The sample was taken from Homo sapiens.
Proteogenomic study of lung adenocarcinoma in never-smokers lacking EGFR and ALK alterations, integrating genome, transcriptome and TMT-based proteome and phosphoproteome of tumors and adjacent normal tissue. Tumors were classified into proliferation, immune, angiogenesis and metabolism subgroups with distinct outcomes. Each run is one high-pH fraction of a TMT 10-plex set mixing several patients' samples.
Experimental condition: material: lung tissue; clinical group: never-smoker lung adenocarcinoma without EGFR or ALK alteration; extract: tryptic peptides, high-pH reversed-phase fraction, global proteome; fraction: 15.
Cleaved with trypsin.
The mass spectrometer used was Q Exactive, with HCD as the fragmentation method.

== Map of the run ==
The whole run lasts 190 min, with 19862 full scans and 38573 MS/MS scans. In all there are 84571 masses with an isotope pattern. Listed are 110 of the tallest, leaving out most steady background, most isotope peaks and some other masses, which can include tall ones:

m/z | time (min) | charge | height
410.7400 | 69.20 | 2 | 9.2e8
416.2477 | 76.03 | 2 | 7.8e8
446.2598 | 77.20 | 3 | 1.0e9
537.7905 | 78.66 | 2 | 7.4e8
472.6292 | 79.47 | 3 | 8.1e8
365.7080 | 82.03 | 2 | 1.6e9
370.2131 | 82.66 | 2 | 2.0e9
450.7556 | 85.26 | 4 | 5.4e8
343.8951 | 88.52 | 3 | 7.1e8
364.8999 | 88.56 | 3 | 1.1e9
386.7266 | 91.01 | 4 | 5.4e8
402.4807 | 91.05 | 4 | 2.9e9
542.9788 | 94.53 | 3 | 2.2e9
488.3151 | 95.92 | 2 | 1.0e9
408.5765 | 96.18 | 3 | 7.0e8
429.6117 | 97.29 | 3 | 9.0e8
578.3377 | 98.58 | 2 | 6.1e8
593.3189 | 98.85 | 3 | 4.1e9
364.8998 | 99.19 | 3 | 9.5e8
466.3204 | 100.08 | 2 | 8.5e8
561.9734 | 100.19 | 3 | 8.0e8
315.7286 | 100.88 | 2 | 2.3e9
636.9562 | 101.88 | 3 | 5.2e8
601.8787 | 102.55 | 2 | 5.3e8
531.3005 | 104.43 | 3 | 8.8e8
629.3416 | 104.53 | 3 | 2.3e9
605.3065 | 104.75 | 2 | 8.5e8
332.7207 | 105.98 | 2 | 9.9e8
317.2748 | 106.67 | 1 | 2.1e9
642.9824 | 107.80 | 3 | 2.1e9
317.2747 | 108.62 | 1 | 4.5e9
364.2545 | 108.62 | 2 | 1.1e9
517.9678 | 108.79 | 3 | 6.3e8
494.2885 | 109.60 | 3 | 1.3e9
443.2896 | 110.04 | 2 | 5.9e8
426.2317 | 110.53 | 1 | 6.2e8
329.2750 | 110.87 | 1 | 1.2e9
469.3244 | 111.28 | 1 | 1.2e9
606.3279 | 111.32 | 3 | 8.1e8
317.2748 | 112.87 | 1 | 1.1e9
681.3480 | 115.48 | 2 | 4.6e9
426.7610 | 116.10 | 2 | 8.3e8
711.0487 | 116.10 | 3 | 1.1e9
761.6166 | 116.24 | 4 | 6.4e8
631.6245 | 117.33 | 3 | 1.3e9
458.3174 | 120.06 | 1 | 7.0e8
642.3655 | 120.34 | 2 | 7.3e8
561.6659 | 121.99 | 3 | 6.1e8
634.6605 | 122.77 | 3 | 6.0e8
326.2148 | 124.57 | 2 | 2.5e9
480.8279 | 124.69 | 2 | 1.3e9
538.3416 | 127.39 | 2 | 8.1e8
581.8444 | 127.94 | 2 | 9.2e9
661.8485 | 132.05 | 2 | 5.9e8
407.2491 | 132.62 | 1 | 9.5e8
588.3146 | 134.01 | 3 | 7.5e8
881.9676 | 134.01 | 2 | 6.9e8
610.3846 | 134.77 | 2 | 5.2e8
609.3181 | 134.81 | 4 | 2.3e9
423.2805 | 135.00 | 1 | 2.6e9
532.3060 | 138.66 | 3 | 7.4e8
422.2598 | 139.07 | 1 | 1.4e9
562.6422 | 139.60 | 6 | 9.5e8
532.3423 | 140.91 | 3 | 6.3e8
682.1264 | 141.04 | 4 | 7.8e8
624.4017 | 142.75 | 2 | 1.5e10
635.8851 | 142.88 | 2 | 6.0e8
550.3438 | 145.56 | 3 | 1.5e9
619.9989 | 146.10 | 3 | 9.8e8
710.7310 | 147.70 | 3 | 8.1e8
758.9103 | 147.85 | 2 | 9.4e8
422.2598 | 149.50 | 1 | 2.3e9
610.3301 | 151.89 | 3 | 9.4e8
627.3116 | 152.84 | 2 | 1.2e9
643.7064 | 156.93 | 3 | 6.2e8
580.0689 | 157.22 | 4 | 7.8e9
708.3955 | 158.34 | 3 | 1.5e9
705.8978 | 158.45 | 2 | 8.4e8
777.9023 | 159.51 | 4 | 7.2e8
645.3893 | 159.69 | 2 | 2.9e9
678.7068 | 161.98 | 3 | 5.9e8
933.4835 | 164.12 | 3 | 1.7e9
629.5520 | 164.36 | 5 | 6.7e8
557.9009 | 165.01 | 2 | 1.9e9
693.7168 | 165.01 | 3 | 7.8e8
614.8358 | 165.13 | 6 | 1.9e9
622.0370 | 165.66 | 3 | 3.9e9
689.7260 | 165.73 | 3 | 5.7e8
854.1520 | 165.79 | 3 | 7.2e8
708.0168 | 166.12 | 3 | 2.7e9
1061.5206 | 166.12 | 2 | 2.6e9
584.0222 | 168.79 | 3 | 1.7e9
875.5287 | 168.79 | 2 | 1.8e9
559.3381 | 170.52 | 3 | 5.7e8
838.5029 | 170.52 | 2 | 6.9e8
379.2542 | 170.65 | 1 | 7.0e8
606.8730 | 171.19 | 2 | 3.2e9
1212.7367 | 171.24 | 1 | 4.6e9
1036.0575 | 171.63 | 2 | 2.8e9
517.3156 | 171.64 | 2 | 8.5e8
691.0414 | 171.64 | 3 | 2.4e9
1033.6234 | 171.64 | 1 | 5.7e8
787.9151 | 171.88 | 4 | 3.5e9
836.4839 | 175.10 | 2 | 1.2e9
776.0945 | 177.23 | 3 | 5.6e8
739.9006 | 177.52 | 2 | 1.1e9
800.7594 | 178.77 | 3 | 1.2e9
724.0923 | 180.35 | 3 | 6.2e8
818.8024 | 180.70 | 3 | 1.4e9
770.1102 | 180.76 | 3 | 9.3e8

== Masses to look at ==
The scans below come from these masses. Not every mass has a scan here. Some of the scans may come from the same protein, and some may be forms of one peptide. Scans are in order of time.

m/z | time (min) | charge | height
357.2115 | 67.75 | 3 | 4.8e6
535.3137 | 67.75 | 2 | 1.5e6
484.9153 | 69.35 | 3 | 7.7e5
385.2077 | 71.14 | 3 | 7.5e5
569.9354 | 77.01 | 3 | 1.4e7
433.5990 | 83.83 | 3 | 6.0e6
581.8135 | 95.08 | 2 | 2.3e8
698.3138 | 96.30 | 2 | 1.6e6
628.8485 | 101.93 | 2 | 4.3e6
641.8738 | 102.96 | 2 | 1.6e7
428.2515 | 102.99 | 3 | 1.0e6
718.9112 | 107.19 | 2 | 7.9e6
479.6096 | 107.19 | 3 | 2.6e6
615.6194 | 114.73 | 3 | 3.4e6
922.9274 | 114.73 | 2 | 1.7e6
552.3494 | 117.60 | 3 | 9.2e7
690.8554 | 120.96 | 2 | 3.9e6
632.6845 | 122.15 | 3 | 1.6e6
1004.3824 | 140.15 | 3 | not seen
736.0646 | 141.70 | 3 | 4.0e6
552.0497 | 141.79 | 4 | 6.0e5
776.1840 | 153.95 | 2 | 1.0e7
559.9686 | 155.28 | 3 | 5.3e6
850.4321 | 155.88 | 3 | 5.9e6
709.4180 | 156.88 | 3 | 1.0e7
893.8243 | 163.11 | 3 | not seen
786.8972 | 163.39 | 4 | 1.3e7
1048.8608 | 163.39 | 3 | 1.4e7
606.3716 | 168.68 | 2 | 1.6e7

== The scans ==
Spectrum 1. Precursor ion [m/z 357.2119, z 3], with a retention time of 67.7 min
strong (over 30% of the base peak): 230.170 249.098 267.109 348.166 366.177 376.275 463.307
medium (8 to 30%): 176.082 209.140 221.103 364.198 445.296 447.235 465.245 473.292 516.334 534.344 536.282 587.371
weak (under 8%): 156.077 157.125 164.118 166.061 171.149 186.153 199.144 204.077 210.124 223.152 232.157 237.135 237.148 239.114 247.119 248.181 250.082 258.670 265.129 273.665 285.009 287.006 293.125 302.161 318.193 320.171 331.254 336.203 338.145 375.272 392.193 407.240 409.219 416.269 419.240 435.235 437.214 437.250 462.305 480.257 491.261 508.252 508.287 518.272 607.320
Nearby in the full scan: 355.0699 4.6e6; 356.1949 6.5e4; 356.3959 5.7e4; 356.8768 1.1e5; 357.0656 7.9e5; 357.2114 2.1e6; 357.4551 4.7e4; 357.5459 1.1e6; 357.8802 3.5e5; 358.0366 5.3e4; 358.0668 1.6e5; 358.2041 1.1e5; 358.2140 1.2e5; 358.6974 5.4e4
Identified fragments: y_1 +K(tmt) 376.275, y_2 +S 463.307, y_2^2+ 232.157, y_3 +A 534.344, b_2 +EH 267.109, b_3 +V 366.177, b_4 +V 465.245, b_5 +A 536.282, b_6 +A 607.320, y_2-H2O 445.296, y_2-H2O^2+ 223.152, y_3-H2O 516.334, y_3-H2O^2+ 258.670, y_4-H2O 587.371, b_2-H2O 249.098, b_3-H2O 348.166, b_4-H2O 447.235, b_5-H2O 518.272, a_2 239.114, a_4 437.250, a_5 508.287, int(VV-CO) 171.149, int(VV) 199.144, int(HV-CO) 209.140, int(HV) 237.135, int(HVV) 336.203, int(HVVA) 407.240, intact tag 230.170
Call: EHVVAASK(tmt) (very strong, 99%)
Protein: Eukaryotic translation initiation factor 3 subunit C (EIF3C, Q99613) (or a close relative)

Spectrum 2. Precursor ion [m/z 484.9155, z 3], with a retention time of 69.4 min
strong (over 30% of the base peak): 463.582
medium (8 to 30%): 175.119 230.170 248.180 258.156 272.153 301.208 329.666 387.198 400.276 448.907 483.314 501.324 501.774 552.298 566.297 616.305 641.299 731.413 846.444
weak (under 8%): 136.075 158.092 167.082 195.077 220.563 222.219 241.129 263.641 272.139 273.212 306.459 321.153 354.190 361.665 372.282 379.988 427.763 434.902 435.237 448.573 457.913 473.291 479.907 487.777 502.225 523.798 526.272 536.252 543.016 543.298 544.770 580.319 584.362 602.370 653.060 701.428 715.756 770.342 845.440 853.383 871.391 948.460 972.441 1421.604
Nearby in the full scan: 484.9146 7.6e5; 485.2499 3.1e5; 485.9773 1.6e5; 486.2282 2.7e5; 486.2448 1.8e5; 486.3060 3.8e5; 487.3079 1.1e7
Identified fragments: y_1 +R 175.119, y_5^2+ 361.665, b_1 +(tmt)-A 301.208, b_2 +V 400.276, b_3 +T 501.324, b_4 +T 602.370, b_5 +E 731.413, b_6 +D 846.444, b_7^2+ +R 501.774, b_8^2+ +E 566.297, y_1-NH3 158.092, y_2-CH4SO 258.156, y_3-CH4SO 387.198, y_4-CH4SO 543.298, y_5-CH4SO^2+ 329.666, b_3-H2O 483.314, b_4-H2O 584.362, a_1 273.212, a_2 372.282, prec-CH4SO^3+ 463.582, int(TEDR) 502.225, intact tag 230.170
Call: (tmt)-AVTTEDREM(ox)R (very strong, 99%)
Protein: Signal peptide peptidase-like 2A (SPPL2A, Q8TCT8)

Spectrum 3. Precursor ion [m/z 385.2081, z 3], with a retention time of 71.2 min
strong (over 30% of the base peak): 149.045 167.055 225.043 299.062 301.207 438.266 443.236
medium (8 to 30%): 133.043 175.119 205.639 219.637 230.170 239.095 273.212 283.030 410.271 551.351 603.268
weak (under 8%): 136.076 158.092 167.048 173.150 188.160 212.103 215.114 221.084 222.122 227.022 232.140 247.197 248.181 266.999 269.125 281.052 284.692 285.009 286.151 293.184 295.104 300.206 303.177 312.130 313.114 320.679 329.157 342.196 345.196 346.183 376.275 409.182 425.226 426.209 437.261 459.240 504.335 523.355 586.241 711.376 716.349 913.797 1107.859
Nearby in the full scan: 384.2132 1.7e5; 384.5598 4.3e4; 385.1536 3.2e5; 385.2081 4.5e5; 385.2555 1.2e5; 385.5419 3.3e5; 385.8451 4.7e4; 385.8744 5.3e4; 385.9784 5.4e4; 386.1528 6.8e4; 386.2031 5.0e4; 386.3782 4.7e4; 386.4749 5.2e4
Identified fragments: y_1 +R 175.119, y_2 +G 232.140, y_3 +N 346.183, y_4 +P 443.236, y_4^2+ 222.122, y_5 +C(cam) 603.268, y_6 +L 716.349, b_1 +(tmt)-A 301.207, b_2 +H 438.266, b_2^2+ 219.637, b_3 +L 551.351, b_4 +C(cam) 711.376, y_1-NH3 158.092, y_2-NH3 215.114, y_3-NH3 329.157, y_4-H2O 425.226, y_4-NH3 426.209, y_5-NH3 586.241, a_1 273.212, a_2 410.271, a_3 523.355, int(PNG) 269.125, imm. C(cam) 133.043, intact tag 230.170
Call: (tmt)-AHLC(cam)PNGR (very strong, 99%)
Protein: Fibrillin-1 (FBN1, P35555)

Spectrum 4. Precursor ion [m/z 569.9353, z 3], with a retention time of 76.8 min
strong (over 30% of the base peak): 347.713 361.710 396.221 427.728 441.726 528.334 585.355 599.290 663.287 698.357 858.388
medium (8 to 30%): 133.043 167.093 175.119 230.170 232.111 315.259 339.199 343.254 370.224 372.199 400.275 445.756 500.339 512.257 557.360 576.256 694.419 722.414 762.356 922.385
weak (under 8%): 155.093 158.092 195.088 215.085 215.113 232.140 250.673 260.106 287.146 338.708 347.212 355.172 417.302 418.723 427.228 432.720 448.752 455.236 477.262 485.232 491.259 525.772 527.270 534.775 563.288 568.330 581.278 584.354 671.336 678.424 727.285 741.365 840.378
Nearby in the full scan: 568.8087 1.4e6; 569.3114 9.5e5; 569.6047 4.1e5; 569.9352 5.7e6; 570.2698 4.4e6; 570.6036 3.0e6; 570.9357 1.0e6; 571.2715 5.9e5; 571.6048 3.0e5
Identified fragments: y_1 +R 175.119, y_2 +G 232.140, y_7 727.285, b_1 +(tmt)-I 343.254, b_2 +G 400.275, b_3 +Q 528.334, b_4 +G 585.355, b_5 +H 722.414, b_5^2+ 361.710, b_6^2+ +C(cam) 441.726, b_7^2+ +V 491.259, b_8^2+ +S 534.775, b_9^2+ +G 563.288, y_1-NH3 158.092, y_2-NH3 215.113, y_4-CH4SO 372.199, y_6-CH4SO 576.256, y_7-CH4SO 663.287, y_8-CH4SO 762.356, y_9-CH4SO 922.385, b_4-NH3 568.330, b_6-H2O^2+ 432.720, b_8-H2O^2+ 525.772, a_1 315.259, a_3 500.339, a_4 557.360, a_5 694.419, imm. C(cam) 133.043, intact tag 230.170
Call: (tmt)-IGQGHC(cam)VSGM(ox)GM(ox)GR (very strong, 99%)
Protein: Fibrillin-1 (FBN1, P35555)

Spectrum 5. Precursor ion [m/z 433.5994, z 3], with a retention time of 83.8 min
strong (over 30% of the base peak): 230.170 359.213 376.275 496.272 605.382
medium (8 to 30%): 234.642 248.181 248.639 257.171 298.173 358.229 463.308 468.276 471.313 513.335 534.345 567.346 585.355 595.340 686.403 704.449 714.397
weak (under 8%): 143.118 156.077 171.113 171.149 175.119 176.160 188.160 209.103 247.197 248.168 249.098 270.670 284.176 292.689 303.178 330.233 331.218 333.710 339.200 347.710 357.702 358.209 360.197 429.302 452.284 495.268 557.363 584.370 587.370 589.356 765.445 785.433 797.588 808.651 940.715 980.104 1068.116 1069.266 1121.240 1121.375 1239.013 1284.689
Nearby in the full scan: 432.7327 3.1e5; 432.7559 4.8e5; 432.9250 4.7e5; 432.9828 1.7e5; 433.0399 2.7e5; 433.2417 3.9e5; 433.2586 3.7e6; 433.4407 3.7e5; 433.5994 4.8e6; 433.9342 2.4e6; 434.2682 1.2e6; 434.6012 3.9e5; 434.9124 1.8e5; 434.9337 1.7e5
Compared with scan 1, this peptide measures about 229.16 Da heavier. Recurring here: that scan's y_1, y_2 and y_3. Shifted by that mass: that scan's b_2 to 496.272, b_3 to 595.340, b_5 to 765.445.
Identified fragments: y_1 +K(tmt) 376.275, y_2 +S 463.308, y_3 +A 534.345, y_4 +A 605.382, y_5 +V 704.449, b_1 +(tmt)-E 359.213, b_2 +H 496.272, b_2^2+ 248.639, b_3 +V 595.340, b_3^2+ 298.173, b_4^2+ +V 347.710, b_5 +A 765.445, y_4-H2O 587.370, a_1 331.218, a_2 468.276, a_3 567.346, int(VA-CO) 143.118, int(VA) 171.113, intact tag 230.170
Call: (tmt)-EHVVAASK(tmt) (very strong, 99%)
Protein: Eukaryotic translation initiation factor 3 subunit C (EIF3C, Q99613) (or a close relative)

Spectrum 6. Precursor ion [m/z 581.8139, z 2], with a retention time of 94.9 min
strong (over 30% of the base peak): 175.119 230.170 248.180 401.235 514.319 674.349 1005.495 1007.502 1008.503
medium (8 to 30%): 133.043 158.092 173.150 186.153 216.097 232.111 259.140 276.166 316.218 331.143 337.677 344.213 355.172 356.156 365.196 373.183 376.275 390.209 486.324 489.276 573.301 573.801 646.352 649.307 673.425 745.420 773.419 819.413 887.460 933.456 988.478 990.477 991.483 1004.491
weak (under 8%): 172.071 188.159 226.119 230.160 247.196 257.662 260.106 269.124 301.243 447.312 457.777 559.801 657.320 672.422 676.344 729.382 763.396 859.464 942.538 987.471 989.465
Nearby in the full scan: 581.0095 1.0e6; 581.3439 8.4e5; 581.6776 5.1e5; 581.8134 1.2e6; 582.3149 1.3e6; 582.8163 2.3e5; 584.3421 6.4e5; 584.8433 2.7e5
Identified fragments: y_1 +R 175.119, y_2 +T 276.166, y_3 +N 390.209, y_4 +V 489.276, y_5 +C(cam) 649.307, y_7 +GL 819.413, b_1 +(tmt)-N 344.213, b_2 +G 401.235, b_3 +L 514.319, b_4 +C(cam) 674.349, b_5 +V 773.419, b_6 +N 887.460, y_1-NH3 158.092, y_2-NH3 259.140, y_3-NH3 373.183, b_4-NH3 657.320, a_1 316.218, a_3 486.324, a_4 646.352, a_5 745.420, a_6 859.464, prec-NH3^2+ 573.301, int(GLC(cam)) 331.143, imm. C(cam) 133.043, intact tag 230.170, prec-NH3^2+ isotope 573.801
Call: (tmt)-NGLC(cam)VNTR (very strong, 99%)
Protein: Fibrillin-1 (FBN1, P35555)

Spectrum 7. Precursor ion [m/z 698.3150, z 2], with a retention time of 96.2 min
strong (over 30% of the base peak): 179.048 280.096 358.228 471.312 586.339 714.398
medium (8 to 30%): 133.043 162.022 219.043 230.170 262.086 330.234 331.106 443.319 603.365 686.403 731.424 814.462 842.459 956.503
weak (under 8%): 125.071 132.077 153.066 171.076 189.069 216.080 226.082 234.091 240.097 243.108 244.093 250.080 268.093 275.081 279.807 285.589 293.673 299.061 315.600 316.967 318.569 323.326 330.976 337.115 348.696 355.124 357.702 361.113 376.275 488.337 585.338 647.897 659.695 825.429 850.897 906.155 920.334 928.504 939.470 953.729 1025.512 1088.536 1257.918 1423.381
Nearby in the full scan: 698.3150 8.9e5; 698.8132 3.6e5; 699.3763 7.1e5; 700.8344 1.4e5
Identified fragments: y_1 +C(cam) 179.048, y_2 +T 280.096, b_1 +(tmt)-Q 358.228, b_2 +I 471.312, b_3 +D 586.339, b_4 +Q 714.398, b_5 +Q 842.459, b_6 +N 956.503, y_2-H2O 262.086, b_5-NH3 825.429, b_6-NH3 939.470, a_1 330.234, a_2 443.319, a_4 686.403, a_5 814.462, a_6 928.504, int(QN) 243.108, int(DQ) 244.093, int(NC(cam)) 275.081, imm. C(cam) 133.043, intact tag 230.170
Call: (tmt)-QIDQQNC(cam)TC(cam) (very strong, 99%)
Protein: Kelch-like ECH-associated protein 1 (KEAP1, Q14145)

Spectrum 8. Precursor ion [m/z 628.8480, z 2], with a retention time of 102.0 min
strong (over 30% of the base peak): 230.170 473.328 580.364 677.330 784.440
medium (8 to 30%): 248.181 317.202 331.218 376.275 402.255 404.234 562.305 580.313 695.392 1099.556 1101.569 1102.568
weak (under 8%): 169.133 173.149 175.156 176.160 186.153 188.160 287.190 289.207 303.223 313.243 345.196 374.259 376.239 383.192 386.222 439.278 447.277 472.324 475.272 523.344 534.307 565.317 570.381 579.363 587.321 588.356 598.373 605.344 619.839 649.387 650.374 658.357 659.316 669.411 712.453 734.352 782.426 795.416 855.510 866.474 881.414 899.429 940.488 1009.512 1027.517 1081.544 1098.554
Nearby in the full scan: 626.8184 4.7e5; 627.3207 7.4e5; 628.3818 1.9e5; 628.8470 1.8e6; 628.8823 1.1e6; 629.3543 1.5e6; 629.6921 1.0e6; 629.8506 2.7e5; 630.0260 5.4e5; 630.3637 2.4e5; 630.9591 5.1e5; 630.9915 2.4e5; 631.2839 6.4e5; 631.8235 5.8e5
Identified fragments: none made
Call: unidentified

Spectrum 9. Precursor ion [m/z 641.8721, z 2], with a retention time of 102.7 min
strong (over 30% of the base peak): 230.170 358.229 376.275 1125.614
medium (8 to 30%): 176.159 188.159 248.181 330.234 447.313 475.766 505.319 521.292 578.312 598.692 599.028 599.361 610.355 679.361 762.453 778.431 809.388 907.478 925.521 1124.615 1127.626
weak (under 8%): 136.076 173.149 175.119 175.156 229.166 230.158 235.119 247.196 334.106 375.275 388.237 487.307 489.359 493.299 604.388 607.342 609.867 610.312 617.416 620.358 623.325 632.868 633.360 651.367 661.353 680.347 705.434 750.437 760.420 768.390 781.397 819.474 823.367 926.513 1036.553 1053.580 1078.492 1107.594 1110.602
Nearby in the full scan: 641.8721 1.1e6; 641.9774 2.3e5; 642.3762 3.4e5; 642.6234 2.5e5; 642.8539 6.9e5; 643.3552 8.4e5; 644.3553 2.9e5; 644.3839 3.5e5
Identified fragments: y_1 +K(tmt) 376.275, y_2 +E 505.319, y_3 +V 604.388, y_4 +T 705.434, y_5 +G 762.453, y_6 +Y 925.521, b_1 +(tmt)-Q 358.229, b_2 +Y 521.292, b_3 +G 578.312, b_4 +T 679.361, b_5 +V 778.431, b_6 +E 907.478, y_2-H2O 487.307, b_4-H2O 661.353, b_5-H2O 760.420, a_1 330.234, a_2 493.299, a_4 651.367, a_5 750.437, prec-H2O^2+ 632.868, prec-NH3^2+ 633.360, imm. Y 136.076, intact tag 230.170
Call: (tmt)-QYGTVEK(tmt) (very strong, 99%)
Protein: Protein kinase C and casein kinase substrate in neurons protein 2 (PACSIN2, Q9UNF0)

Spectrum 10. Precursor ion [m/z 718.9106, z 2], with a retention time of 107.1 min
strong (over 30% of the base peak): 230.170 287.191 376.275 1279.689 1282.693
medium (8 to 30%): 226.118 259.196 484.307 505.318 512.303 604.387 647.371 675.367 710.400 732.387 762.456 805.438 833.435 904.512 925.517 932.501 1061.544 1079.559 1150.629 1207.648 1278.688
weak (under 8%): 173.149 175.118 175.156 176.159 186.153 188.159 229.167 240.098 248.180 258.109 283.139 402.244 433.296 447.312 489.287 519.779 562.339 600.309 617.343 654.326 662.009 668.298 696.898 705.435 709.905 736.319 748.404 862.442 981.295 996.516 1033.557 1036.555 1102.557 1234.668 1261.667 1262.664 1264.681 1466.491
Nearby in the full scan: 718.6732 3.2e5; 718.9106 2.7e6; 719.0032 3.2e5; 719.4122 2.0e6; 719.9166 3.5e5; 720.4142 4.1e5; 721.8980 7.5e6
Against scan 9, the neutral mass is about 154.08 Da heavier. Shared peaks include that scan's y_1, y_2, y_3, y_4, y_5 and y_6. Moved by the same mass: that scan's b_1 to 512.303 (b_3 here), b_2 to 675.367 (b_4 here), b_3 to 732.387 (b_5 here), b_4 to 833.435 (b_6 here), b_5 to 932.501 (b_7 here).
Identified fragments: y_1 +K(tmt) 376.275, y_2 +E 505.318, y_3 +V 604.387, y_4 +T 705.435, y_5 +G 762.456, y_6 +Y 925.517, y_8 +PQ 1150.629, b_1 +(tmt)-G 287.191, b_3 +PQ 512.303, b_4 +Y 675.367, b_5 +G 732.387, b_6 +T 833.435, b_7 +V 932.501, b_8 +E 1061.544, y_7-NH3 1036.555, a_1 259.196, a_3 484.307, a_4 647.371, a_6 805.438, a_7 904.512, a_8 1033.557, prec-H2O^2+ 709.905, prec-NH3^2+ 710.400, int(PQ) 226.118, intact tag 230.170
Call: (tmt)-GPQYGTVEK(tmt) (very strong, 99%)
Protein: Protein kinase C and casein kinase substrate in neurons protein 2 (PACSIN2, Q9UNF0)

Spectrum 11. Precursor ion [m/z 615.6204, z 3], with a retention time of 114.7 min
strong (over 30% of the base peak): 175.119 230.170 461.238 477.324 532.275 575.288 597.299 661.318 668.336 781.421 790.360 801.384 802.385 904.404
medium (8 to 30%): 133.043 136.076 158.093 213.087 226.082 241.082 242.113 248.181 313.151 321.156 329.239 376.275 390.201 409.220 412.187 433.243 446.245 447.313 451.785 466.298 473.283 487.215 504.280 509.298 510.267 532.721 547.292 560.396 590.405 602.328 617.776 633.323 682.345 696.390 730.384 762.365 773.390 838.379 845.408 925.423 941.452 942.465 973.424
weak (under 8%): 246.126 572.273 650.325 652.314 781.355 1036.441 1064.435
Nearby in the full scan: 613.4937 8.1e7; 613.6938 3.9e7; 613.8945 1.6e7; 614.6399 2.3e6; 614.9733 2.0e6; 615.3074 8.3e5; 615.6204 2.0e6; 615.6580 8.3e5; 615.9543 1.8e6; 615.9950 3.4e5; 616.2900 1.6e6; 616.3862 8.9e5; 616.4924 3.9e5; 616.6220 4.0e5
Identified fragments: y_1 +R 175.119, y_3 +AY 409.220, y_4 +T 510.267, y_5 +S 597.299, y_6 +A 668.336, y_7 +L 781.421, y_8 +C(cam) 941.452, b_1 +(tmt)-C(cam) 390.201, b_2 +A 461.238, b_3 +A 532.275, b_4 +E 661.318, b_5 +E 790.360, b_6 +N 904.404, b_7 +C(cam) 1064.435, y_1-NH3 158.093, y_2-NH3 321.156, y_6-H2O 650.325, a_2 433.243, a_3 504.280, a_4 633.323, a_5 762.365, a_7 1036.441, imm. C(cam) 133.043, imm. Y 136.076, intact tag 230.170
Call: (tmt)-C(cam)AAEENC(cam)LASTAYR (very strong, 99%)
Protein: Protein-lysine 6-oxidase (LOX, P28300)
Further peaks fit a co-eluting peptide: (tmt)-SEEPEVPDQEGLQR, charge 3, m/z 614.64; its peaks: b_2 446.245, y_4 473.283, b_3 575.288, y_5 602.328, y_6 730.384, b_5 801.384, y_7 845.408, y_8 942.465

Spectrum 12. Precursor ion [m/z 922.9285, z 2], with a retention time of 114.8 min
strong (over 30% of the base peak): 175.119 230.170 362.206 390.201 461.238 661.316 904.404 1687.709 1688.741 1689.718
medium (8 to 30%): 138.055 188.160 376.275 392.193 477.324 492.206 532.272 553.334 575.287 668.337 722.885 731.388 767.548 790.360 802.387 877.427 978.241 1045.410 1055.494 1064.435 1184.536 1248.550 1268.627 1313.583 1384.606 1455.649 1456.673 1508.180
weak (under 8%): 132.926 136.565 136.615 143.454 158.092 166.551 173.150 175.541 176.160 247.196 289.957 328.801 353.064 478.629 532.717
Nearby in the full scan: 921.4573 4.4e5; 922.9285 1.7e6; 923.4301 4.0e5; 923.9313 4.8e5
The same neutral mass as scan 11, in a different charge state and at about the same time. Recurring here: that scan's b_2, b_3, b_4, b_5, b_6, b_7, y_1 and y_6.
Identified fragments: y_1 +R 175.119, y_6 668.337, y_9 +NC(cam)L 1055.494, y_10 +E 1184.536, y_11 +E 1313.583, y_12 +A 1384.606, y_13 +A 1455.649, b_1 +(tmt)-C(cam) 390.201, b_2 +A 461.238, b_3 +A 532.272, b_4 +E 661.316, b_5 +E 790.360, b_6 +N 904.404, b_7 +C(cam) 1064.435, b_9 +LA 1248.550, y_1-NH3 158.092, y_3-NH3 392.193, a_1 362.206, intact tag 230.170
Call: (tmt)-C(cam)AAEENC(cam)LASTAYR (very strong, 99%)
Protein: Protein-lysine 6-oxidase (LOX, P28300)

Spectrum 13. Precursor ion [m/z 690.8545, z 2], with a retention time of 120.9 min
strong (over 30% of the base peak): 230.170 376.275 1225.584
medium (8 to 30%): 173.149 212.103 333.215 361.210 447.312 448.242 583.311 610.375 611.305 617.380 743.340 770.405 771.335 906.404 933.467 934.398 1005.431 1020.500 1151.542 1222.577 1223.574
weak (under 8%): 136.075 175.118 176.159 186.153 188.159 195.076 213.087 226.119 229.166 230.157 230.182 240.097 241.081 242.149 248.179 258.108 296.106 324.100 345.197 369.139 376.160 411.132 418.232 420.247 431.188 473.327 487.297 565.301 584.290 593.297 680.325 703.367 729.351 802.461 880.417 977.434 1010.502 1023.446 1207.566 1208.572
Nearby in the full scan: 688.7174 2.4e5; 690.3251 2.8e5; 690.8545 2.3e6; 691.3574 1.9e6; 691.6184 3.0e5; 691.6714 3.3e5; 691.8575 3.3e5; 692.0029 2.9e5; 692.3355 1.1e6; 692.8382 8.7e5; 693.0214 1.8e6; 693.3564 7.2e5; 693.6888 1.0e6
Identified fragments: y_1 +K(tmt) 376.275, y_2 +A 447.312, y_3 +Y 610.375, y_4 +C(cam) 770.405, y_5 +Y 933.467, y_6 +S 1020.500, b_1 +(tmt)-M 361.210, b_2 +S 448.242, b_3 +Y 611.305, b_4 +C(cam) 771.335, b_5 +Y 934.398, b_6 +A 1005.431, b_3-H2O 593.297, a_1 333.215, a_2 420.247, a_3 583.311, a_4 743.340, a_5 906.404, a_6 977.434, int(YC(cam)-CO) 296.106, int(YC(cam)) 324.100, int(SYC(cam)) 411.132, imm. Y 136.075, intact tag 230.170
Call: (tmt)-MSYC(cam)YAK(tmt) (very strong, 99%)
Protein: Fibrillin-1 (FBN1, P35555)

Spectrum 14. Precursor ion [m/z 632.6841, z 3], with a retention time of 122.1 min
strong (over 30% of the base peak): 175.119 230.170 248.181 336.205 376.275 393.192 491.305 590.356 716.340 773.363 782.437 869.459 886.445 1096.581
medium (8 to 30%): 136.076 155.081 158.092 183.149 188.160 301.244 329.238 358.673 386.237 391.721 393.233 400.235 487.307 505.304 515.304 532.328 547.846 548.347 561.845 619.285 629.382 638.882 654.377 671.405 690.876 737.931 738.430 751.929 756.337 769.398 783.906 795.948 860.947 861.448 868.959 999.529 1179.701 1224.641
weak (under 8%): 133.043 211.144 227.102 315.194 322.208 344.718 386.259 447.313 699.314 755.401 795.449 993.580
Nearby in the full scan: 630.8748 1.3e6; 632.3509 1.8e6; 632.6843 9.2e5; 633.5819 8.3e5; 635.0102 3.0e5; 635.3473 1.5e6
Identified fragments: y_1 +R 175.119, y_3 +SM 393.192, y_5 +PE 619.285, y_6 +P 716.340, y_6^2+ 358.673, y_7 +G 773.363, y_8 +L 886.445, y_9 +L 999.529, y_10 +P 1096.581, y_11 +Q 1224.641, y_12^2+ +R 690.876, y_13^2+ +E 755.401, y_14^2+ +G 783.906, b_1 +(tmt)-V 329.238, b_2 +G 386.259, b_3 +E 515.304, b_4 +R 671.405, b_4^2+ 336.205, b_5^2+ +Q 400.235, b_7^2+ +PL 505.304, b_8^2+ +L 561.845, b_9 +G 1179.701, b_9^2+ 590.356, b_10^2+ +P 638.882, b_12^2+ +PE 751.929, b_13^2+ +S 795.449, y_1-NH3 158.092, y_6-NH3 699.314, y_7-NH3 756.337, b_4-NH3 654.377, b_5-NH3 782.437, b_5-NH3^2+ 391.721, a_1 301.244, a_3 487.307, int(GP) 155.081, int(PL-CO) 183.149, int(PL) 211.144, int(PE) 227.102, intact tag 230.170, b_13^2+ isotope 795.948
Call: (tmt)-VGERQPLLGPPESMR at M+1 (very strong, 99%)
Protein: Eukaryotic translation initiation factor 3 subunit C (EIF3C, Q99613) (or a close relative)

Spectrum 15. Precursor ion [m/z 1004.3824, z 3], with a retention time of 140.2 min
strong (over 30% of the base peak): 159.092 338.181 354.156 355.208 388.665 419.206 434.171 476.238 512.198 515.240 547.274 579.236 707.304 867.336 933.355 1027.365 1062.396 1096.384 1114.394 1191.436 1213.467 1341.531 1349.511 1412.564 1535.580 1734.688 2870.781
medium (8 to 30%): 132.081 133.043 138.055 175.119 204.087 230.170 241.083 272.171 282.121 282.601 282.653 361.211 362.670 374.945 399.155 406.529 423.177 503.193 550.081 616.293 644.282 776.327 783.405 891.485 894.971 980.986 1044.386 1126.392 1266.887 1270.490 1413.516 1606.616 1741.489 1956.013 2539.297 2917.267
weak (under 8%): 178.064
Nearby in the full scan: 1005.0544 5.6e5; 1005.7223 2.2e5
Identified fragments: y_1 +R 175.119, y_3 +PM(ox) 419.206, y_4 +C(cam) 579.236, y_8 1126.392, y_11 +GTE 1413.516, b_1 +(tmt)-M 361.211, b_2 +D 476.238, b_3 +A 547.274, b_4 +C(cam) 707.304, b_5 +C(cam) 867.336, b_6 +C(cam) 1027.365, b_7 +S 1114.394, b_8 +V 1213.467, b_9 +G 1270.490, b_10 +A 1341.531, b_11 +A 1412.564, y_3-CH4SO 355.208, y_4-CH4SO 515.240, y_5-CH4SO 644.282, y_7-CH4SO 933.355, y_8-CH4SO 1062.396, y_9-CH4SO 1191.436, y_11-CH4SO 1349.511, y_12-CH4SO 1535.580, y_13-CH4SO 1606.616, y_15-CH4SO 1734.688, b_7-H2O 1096.384, imm. C(cam) 133.043, imm. W 159.092, intact tag 230.170
Call: (tmt)-MDAC(cam)C(cam)C(cam)SVGAAWGTEEC(cam)EEC(cam)PM(ox)R (very strong, 99%)
Protein: Fibrillin-1 (FBN1, P35555)

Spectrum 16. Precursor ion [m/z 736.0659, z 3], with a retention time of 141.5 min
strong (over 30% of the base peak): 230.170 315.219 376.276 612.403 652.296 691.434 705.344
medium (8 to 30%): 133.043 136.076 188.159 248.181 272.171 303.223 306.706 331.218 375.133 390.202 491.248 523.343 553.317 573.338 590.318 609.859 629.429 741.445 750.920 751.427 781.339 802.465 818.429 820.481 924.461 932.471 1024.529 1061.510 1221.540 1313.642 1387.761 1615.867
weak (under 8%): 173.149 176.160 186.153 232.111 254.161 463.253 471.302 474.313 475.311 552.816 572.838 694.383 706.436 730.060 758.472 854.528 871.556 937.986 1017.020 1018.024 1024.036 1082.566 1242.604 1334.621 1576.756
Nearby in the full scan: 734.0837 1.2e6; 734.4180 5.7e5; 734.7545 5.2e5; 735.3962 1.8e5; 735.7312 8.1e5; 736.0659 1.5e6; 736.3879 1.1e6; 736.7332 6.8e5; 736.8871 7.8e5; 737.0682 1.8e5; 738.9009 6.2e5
Identified fragments: y_1 +K(tmt) 376.276, y_3 +PR 629.429, y_3^2+ 315.219, y_4 +E 758.472, y_5 +L 871.556, y_7^2+ +C(cam)L 572.838, y_9 +NE 1387.761, y_9^2+ 694.383, y_10^2+ +I 750.920, y_11 +D 1615.867, y_13^2+ +C(cam)V 937.986, b_1 +(tmt)-T 331.218, b_2 +C(cam) 491.248, b_3 +V 590.318, b_4 +D 705.344, b_5 +I 818.429, b_6 +N 932.471, b_7 +E 1061.510, b_8 +C(cam) 1221.540, b_9 +L 1334.621, b_11 +LE 1576.756, y_3-NH3 612.403, y_3-NH3^2+ 306.706, y_4-NH3 741.445, y_5-NH3 854.528, a_1 303.223, a_2 463.253, prec-NH3^3+ 730.060, int(PR) 254.161, int(C(cam)VD) 375.133, imm. C(cam) 133.043, intact tag 230.170, y_7^2+ isotope 573.338, y_10^2+ isotope 751.427
Call: (tmt)-TC(cam)VDINEC(cam)LLEPRK(tmt) at M+1 (very strong, 99%)
Protein: Fibrillin-1 (FBN1, P35555)

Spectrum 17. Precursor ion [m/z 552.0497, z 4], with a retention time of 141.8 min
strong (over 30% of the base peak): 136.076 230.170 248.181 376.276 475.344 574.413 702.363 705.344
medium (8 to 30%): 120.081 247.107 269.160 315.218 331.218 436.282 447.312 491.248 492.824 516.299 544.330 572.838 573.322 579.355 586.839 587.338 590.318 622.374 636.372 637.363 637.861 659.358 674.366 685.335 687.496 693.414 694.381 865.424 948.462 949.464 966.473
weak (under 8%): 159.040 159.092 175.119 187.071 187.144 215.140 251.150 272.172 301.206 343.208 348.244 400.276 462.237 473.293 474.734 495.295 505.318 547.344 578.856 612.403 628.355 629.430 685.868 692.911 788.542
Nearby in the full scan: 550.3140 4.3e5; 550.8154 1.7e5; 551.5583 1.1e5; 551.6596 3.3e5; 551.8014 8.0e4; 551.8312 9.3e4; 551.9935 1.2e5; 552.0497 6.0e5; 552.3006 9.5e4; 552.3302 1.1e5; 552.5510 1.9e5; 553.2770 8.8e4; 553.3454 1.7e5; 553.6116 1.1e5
Identified fragments: y_1 +K(tmt) 376.276, y_3 +PR 629.430, y_3^2+ 315.218, y_5^2+ +LE 436.282, y_6^2+ +L 492.824, y_7^2+ +C(cam) 572.838, y_8^2+ +E 637.363, y_9^2+ +N 694.381, b_1 +(tmt)-T 331.218, b_2 +C(cam) 491.248, b_3 +V 590.318, b_4 +D 705.344, y_3-NH3 612.403, y_8-H2O^2+ 628.355, y_9-NH3^2+ 685.868, intact tag 230.170, y_8^2+ isotope 637.861
Call: (tmt)-TC(cam)VDINEC(cam)LLEPRK(tmt) (very strong, 99%)
Protein: Fibrillin-1 (FBN1, P35555)

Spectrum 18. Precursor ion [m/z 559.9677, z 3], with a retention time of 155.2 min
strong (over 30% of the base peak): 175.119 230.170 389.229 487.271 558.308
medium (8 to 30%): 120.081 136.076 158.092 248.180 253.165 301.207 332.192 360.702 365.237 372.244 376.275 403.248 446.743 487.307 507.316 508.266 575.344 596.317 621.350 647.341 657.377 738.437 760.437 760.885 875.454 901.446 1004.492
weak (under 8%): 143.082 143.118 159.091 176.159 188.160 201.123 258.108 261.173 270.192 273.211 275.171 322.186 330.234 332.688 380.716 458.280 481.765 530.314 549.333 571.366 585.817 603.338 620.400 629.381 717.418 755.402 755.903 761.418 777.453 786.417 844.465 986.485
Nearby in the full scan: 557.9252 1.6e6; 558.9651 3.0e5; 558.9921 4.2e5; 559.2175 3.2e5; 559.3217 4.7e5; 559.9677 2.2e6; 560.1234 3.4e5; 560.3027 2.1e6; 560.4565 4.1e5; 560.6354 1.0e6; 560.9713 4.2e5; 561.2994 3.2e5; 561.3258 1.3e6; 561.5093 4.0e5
Identified fragments: y_1 +R 175.119, y_2 +F 322.186, y_3 +W 508.266, y_4^2+ +R 332.688, y_5 +L 777.453, y_5^2+ 389.229, y_6^2+ +D 446.743, y_9^2+ +AVE 596.317, b_1 +(tmt)-A 301.207, b_2 +A 372.244, b_3 +D 487.271, b_4 +A 558.308, b_5 +V 657.377, b_6 +E 786.417, b_7 +D 901.446, b_9^2+ +LR 585.817, y_1-NH3 158.092, y_4-NH3 647.341, y_5-NH3^2+ 380.716, y_6-NH3 875.454, y_7-NH3 1004.492, a_1 273.211, a_4 530.314, a_5 629.381, int(ADA) 258.108, int(LR) 270.192, int(LRWF) 603.338, imm. F 120.081, imm. W 159.091, intact tag 230.170
Call: (tmt)-AADAVEDLRWFR (very strong, 99%)
Protein: Protein kinase C and casein kinase substrate in neurons protein 2 (PACSIN2, Q9UNF0)

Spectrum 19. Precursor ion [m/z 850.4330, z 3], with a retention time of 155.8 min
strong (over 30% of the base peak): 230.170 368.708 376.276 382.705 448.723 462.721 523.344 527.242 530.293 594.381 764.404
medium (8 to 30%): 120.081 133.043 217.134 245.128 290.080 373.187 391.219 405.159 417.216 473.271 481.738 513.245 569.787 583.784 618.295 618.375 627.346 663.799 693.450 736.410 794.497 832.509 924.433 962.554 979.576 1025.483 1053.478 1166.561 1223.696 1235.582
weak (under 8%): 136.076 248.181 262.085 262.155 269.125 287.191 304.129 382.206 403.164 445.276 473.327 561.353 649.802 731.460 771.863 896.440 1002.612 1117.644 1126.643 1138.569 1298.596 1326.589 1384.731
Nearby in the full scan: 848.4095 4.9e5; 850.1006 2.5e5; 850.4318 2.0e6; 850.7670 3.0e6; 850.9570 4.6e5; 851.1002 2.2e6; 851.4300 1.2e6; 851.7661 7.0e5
Identified fragments: y_1 +K(tmt) 376.276, y_2 +F 523.344, y_3 +A 594.381, y_4 +V 693.450, y_5 +T 794.497, y_7 +QG 979.576, y_8 +F 1126.643, y_9 +P 1223.696, b_1 +(tmt)-G 287.191, b_2 +W 473.271, b_3 +G 530.293, b_4 +P 627.346, b_5 +H 764.404, b_5^2+ 382.705, b_6 +C(cam) 924.433, b_6^2+ 462.721, b_7 +E 1053.478, b_7^2+ 527.242, b_8 +I 1166.561, b_8^2+ 583.784, b_9 +C(cam) 1326.589, b_9^2+ 663.799, y_7-NH3 962.554, a_2 445.276, a_5 736.410, a_6 896.440, a_7 1025.483, a_8 1138.569, a_9 1298.596, int(PF-CO) 217.134, int(PF) 245.128, int(C(cam)E-CO) 262.085, int(C(cam)E) 290.080, int(PFQ) 373.187, int(C(cam)EI) 403.164, int(C(cam)PF) 405.159, imm. F 120.081, imm. C(cam) 133.043, intact tag 230.170
Call: (tmt)-GWGPHC(cam)EIC(cam)PFQGTVAFK(tmt) (very strong, 99%)
Protein: Fibrillin-1 (FBN1, P35555)

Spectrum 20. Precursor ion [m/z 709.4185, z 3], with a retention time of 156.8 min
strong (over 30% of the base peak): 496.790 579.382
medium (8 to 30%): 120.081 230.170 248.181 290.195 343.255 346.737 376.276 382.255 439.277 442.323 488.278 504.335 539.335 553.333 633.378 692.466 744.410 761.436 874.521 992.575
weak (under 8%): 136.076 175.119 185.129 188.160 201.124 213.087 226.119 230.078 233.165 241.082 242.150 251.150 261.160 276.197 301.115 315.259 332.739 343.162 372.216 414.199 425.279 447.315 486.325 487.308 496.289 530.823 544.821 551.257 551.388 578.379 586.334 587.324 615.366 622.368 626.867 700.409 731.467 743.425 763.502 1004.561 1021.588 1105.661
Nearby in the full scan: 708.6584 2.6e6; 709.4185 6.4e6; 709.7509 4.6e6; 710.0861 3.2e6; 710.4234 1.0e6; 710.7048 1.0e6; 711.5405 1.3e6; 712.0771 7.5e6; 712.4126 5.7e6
Identified fragments: y_1 +K(tmt) 376.276, y_2 +Q 504.335, y_3 +E 633.378, y_4 +Q 761.436, y_5 +L 874.521, y_6 +F 1021.588, b_1 +(tmt)-I 343.255, b_2 +V 442.323, b_3 +H 579.382, b_3^2+ 290.195, b_4 +I 692.466, b_4^2+ 346.737, b_5 +A 763.502, b_5^2+ 382.255, b_6^2+ +N 439.277, b_7 +D 992.575, b_7^2+ 496.790, b_8 +L 1105.661, b_8^2+ 553.333, b_9^2+ +F 626.867, y_2-H2O 486.325, y_2-NH3 487.308, y_3-H2O 615.366, y_4-H2O 743.425, y_4-NH3 744.410, y_4-H2O^2+ 372.216, y_6-NH3 1004.561, b_7-NH3^2+ 488.278, b_8-NH3^2+ 544.821, a_1 315.259, a_3 551.388, int(IA) 185.129, int(ND) 230.078, int(LF-CO) 233.165, int(LQ) 242.150, int(HI) 251.150, int(LF) 261.160, int(AND) 301.115, int(NDL) 343.162, int(IAND) 414.199, imm. F 120.081, intact tag 230.170
Call: (tmt)-IVHIANDLFLQEQK(tmt) (very strong, 99%)
Protein: Phosphorylase b kinase regulatory subunit alpha, skeletal muscle isoform (PHKA1, P46020)

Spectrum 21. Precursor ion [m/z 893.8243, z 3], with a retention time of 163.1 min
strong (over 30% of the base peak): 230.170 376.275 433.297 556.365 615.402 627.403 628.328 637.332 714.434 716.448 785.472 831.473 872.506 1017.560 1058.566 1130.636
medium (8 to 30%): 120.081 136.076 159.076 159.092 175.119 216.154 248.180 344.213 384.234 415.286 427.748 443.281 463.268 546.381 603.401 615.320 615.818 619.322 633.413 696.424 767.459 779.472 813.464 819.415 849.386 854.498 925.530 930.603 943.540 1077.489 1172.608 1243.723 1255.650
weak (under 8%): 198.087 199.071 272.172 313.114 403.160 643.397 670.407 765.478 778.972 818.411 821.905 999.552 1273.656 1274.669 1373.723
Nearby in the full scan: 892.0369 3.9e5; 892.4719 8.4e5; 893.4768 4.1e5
Identified fragments: y_1 +K(tmt) 376.275, y_2 +G 433.297, y_3 +L 546.381, y_4 +S 633.413, b_1 +(tmt)-N 344.213, b_2 +V 443.281, b_3 +L 556.365, b_4 +A 627.403, b_5 +S 714.434, b_6 +A 785.472, b_7 +S 872.506, b_8 +A 943.540, b_9 +D 1058.566, b_10 +N 1172.608, b_11 +T 1273.656, y_4-H2O 615.402, y_5-CH4SO 716.448, y_6-CH4SO 831.473, y_7-CH4SO 1017.560, y_8-CH4SO 1130.636, y_9-CH4SO 1243.723, b_5-H2O 696.424, b_6-H2O 767.459, b_7-H2O 854.498, b_8-H2O 925.530, b_11-H2O 1255.650, a_2 415.286, int(AS) 159.076, imm. W 159.092, intact tag 230.170, b_11 isotope 1274.669
Call: (tmt)-NVLASASADNTVILWDM(ox)SLGK(tmt) (strong, 85%)
Protein: Periodic tryptophan protein 1 homolog (PWP1, Q13610)

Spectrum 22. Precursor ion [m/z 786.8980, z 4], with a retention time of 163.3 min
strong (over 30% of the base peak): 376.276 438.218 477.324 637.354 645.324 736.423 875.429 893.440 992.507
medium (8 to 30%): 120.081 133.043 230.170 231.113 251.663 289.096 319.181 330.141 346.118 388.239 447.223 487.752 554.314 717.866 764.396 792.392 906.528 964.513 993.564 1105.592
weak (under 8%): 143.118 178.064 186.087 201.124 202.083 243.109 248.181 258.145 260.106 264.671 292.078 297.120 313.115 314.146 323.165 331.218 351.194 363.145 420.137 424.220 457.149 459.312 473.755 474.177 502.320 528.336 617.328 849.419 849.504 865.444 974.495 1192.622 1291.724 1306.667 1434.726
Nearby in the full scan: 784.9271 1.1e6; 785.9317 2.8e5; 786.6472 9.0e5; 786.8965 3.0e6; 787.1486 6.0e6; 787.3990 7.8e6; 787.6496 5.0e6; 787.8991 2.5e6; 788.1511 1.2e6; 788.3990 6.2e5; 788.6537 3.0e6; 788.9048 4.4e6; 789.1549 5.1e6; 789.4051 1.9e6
Identified fragments: y_1 +K(tmt) 376.276, y_2 +T 477.324, y_3 +C(cam) 637.354, y_3^2+ 319.181, y_4 +V 736.423, y_5 +I 849.504, y_6 +G 906.528, y_7 +S 993.564, y_10 +GQL 1291.724, b_1 +(tmt)-T 331.218, b_2 +G 388.239, b_4 +PC(cam) 645.324, b_5 +F 792.392, b_6 +T 893.440, b_7 +V 992.507, b_8 +I 1105.592, b_9 +S 1192.622, b_10 +N 1306.667, b_11 +Q 1434.726, y_2-H2O 459.312, b_6-H2O 875.429, b_7-H2O 974.495, a_4 617.328, a_5 764.396, a_6 865.444, a_7 964.513, int(QG) 186.087, int(TV) 201.124, int(SN) 202.083, int(NQ) 243.109, int(LSG) 258.145, int(QM) 260.106, int(C(cam)Q) 289.096, int(MC(cam)) 292.078, int(QGQ) 314.146, int(SNQ) 330.141, int(C(cam)QG) 346.118, int(QMC(cam)) 420.137, int(C(cam)QGQ) 474.177, imm. F 120.081, imm. C(cam) 133.043, intact tag 230.170
Call: (tmt)-TGPC(cam)FTVISNQMC(cam)QGQLSGIVC(cam)TK(tmt) (very strong, 99%)
Protein: Fibrillin-1 (FBN1, P35555)

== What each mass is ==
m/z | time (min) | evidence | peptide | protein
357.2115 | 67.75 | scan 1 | EHVVAASK(tmt) | EIF3C (or a close relative)
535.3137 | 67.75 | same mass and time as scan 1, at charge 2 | EHVVAASK(tmt) | EIF3C (or a close relative)
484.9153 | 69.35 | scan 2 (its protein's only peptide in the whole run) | (tmt)-AVTTEDREM(ox)R | SPPL2A (rests on one peptide)
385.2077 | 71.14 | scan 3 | (tmt)-AHLC(cam)PNGR | FBN1
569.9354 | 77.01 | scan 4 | (tmt)-IGQGHC(cam)VSGM(ox)GM(ox)GR | FBN1
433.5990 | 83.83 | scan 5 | (tmt)-EHVVAASK(tmt) | EIF3C (or a close relative)
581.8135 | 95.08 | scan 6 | (tmt)-NGLC(cam)VNTR | FBN1
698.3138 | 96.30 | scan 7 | (tmt)-QIDQQNC(cam)TC(cam) | KEAP1
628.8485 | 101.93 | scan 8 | not assigned | -
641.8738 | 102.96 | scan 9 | (tmt)-QYGTVEK(tmt) | PACSIN2
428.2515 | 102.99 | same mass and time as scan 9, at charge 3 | (tmt)-QYGTVEK(tmt) | PACSIN2
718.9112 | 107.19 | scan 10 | (tmt)-GPQYGTVEK(tmt) | PACSIN2
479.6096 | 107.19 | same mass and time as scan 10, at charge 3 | (tmt)-GPQYGTVEK(tmt) | PACSIN2
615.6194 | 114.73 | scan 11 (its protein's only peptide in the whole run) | (tmt)-C(cam)AAEENC(cam)LASTAYR | LOX (rests on one peptide)
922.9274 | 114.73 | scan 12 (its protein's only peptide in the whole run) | (tmt)-C(cam)AAEENC(cam)LASTAYR | LOX (rests on one peptide)
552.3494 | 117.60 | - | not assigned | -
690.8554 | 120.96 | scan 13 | (tmt)-MSYC(cam)YAK(tmt) | FBN1
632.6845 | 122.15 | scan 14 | (tmt)-VGERQPLLGPPESMR at M+1 | EIF3C (or a close relative)
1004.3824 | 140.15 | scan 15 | (tmt)-MDAC(cam)C(cam)C(cam)SVGAAWGTEEC(cam)EEC(cam)PM(ox)R | FBN1
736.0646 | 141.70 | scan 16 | (tmt)-TC(cam)VDINEC(cam)LLEPRK(tmt) at M+1 | FBN1
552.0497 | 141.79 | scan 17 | (tmt)-TC(cam)VDINEC(cam)LLEPRK(tmt) | FBN1
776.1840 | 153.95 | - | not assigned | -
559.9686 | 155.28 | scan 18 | (tmt)-AADAVEDLRWFR | PACSIN2
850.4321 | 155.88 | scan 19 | (tmt)-GWGPHC(cam)EIC(cam)PFQGTVAFK(tmt) | FBN1
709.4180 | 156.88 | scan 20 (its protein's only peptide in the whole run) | (tmt)-IVHIANDLFLQEQK(tmt) | PHKA1 (rests on one peptide)
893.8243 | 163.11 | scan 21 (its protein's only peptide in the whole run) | (tmt)-NVLASASADNTVILWDM(ox)SLGK(tmt) | PWP1 (rests on one peptide)
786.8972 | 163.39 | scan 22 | (tmt)-TGPC(cam)FTVISNQMC(cam)QGQLSGIVC(cam)TK(tmt) | FBN1
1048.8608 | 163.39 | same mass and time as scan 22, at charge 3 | (tmt)-TGPC(cam)FTVISNQMC(cam)QGQLSGIVC(cam)TK(tmt) | FBN1
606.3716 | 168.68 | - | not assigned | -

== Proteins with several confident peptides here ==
- Scans 1, 5 and 14: 2 peptides of Eukaryotic translation initiation factor 3 subunit C (EIF3C, Q99613). These scans cover residues 720-742 of its 913 residues. Each could also come from a close relative.
- Scans 3, 4, 6, 13, 15, 16, 17, 19 and 22: 8 peptides of Fibrillin-1 (FBN1, P35555). These scans cover residues 183-206, 923-930, 977-999, 1163-1170, 1970-1983, 2058-2064, 2370-2387 and 2681-2694 of its 2871 residues.
- Scans 9, 10 and 18: 3 peptides of Protein kinase C and casein kinase substrate in neurons protein 2 (PACSIN2, Q9UNF0). These scans cover residues 73-81 and 276-287 of its 486 residues.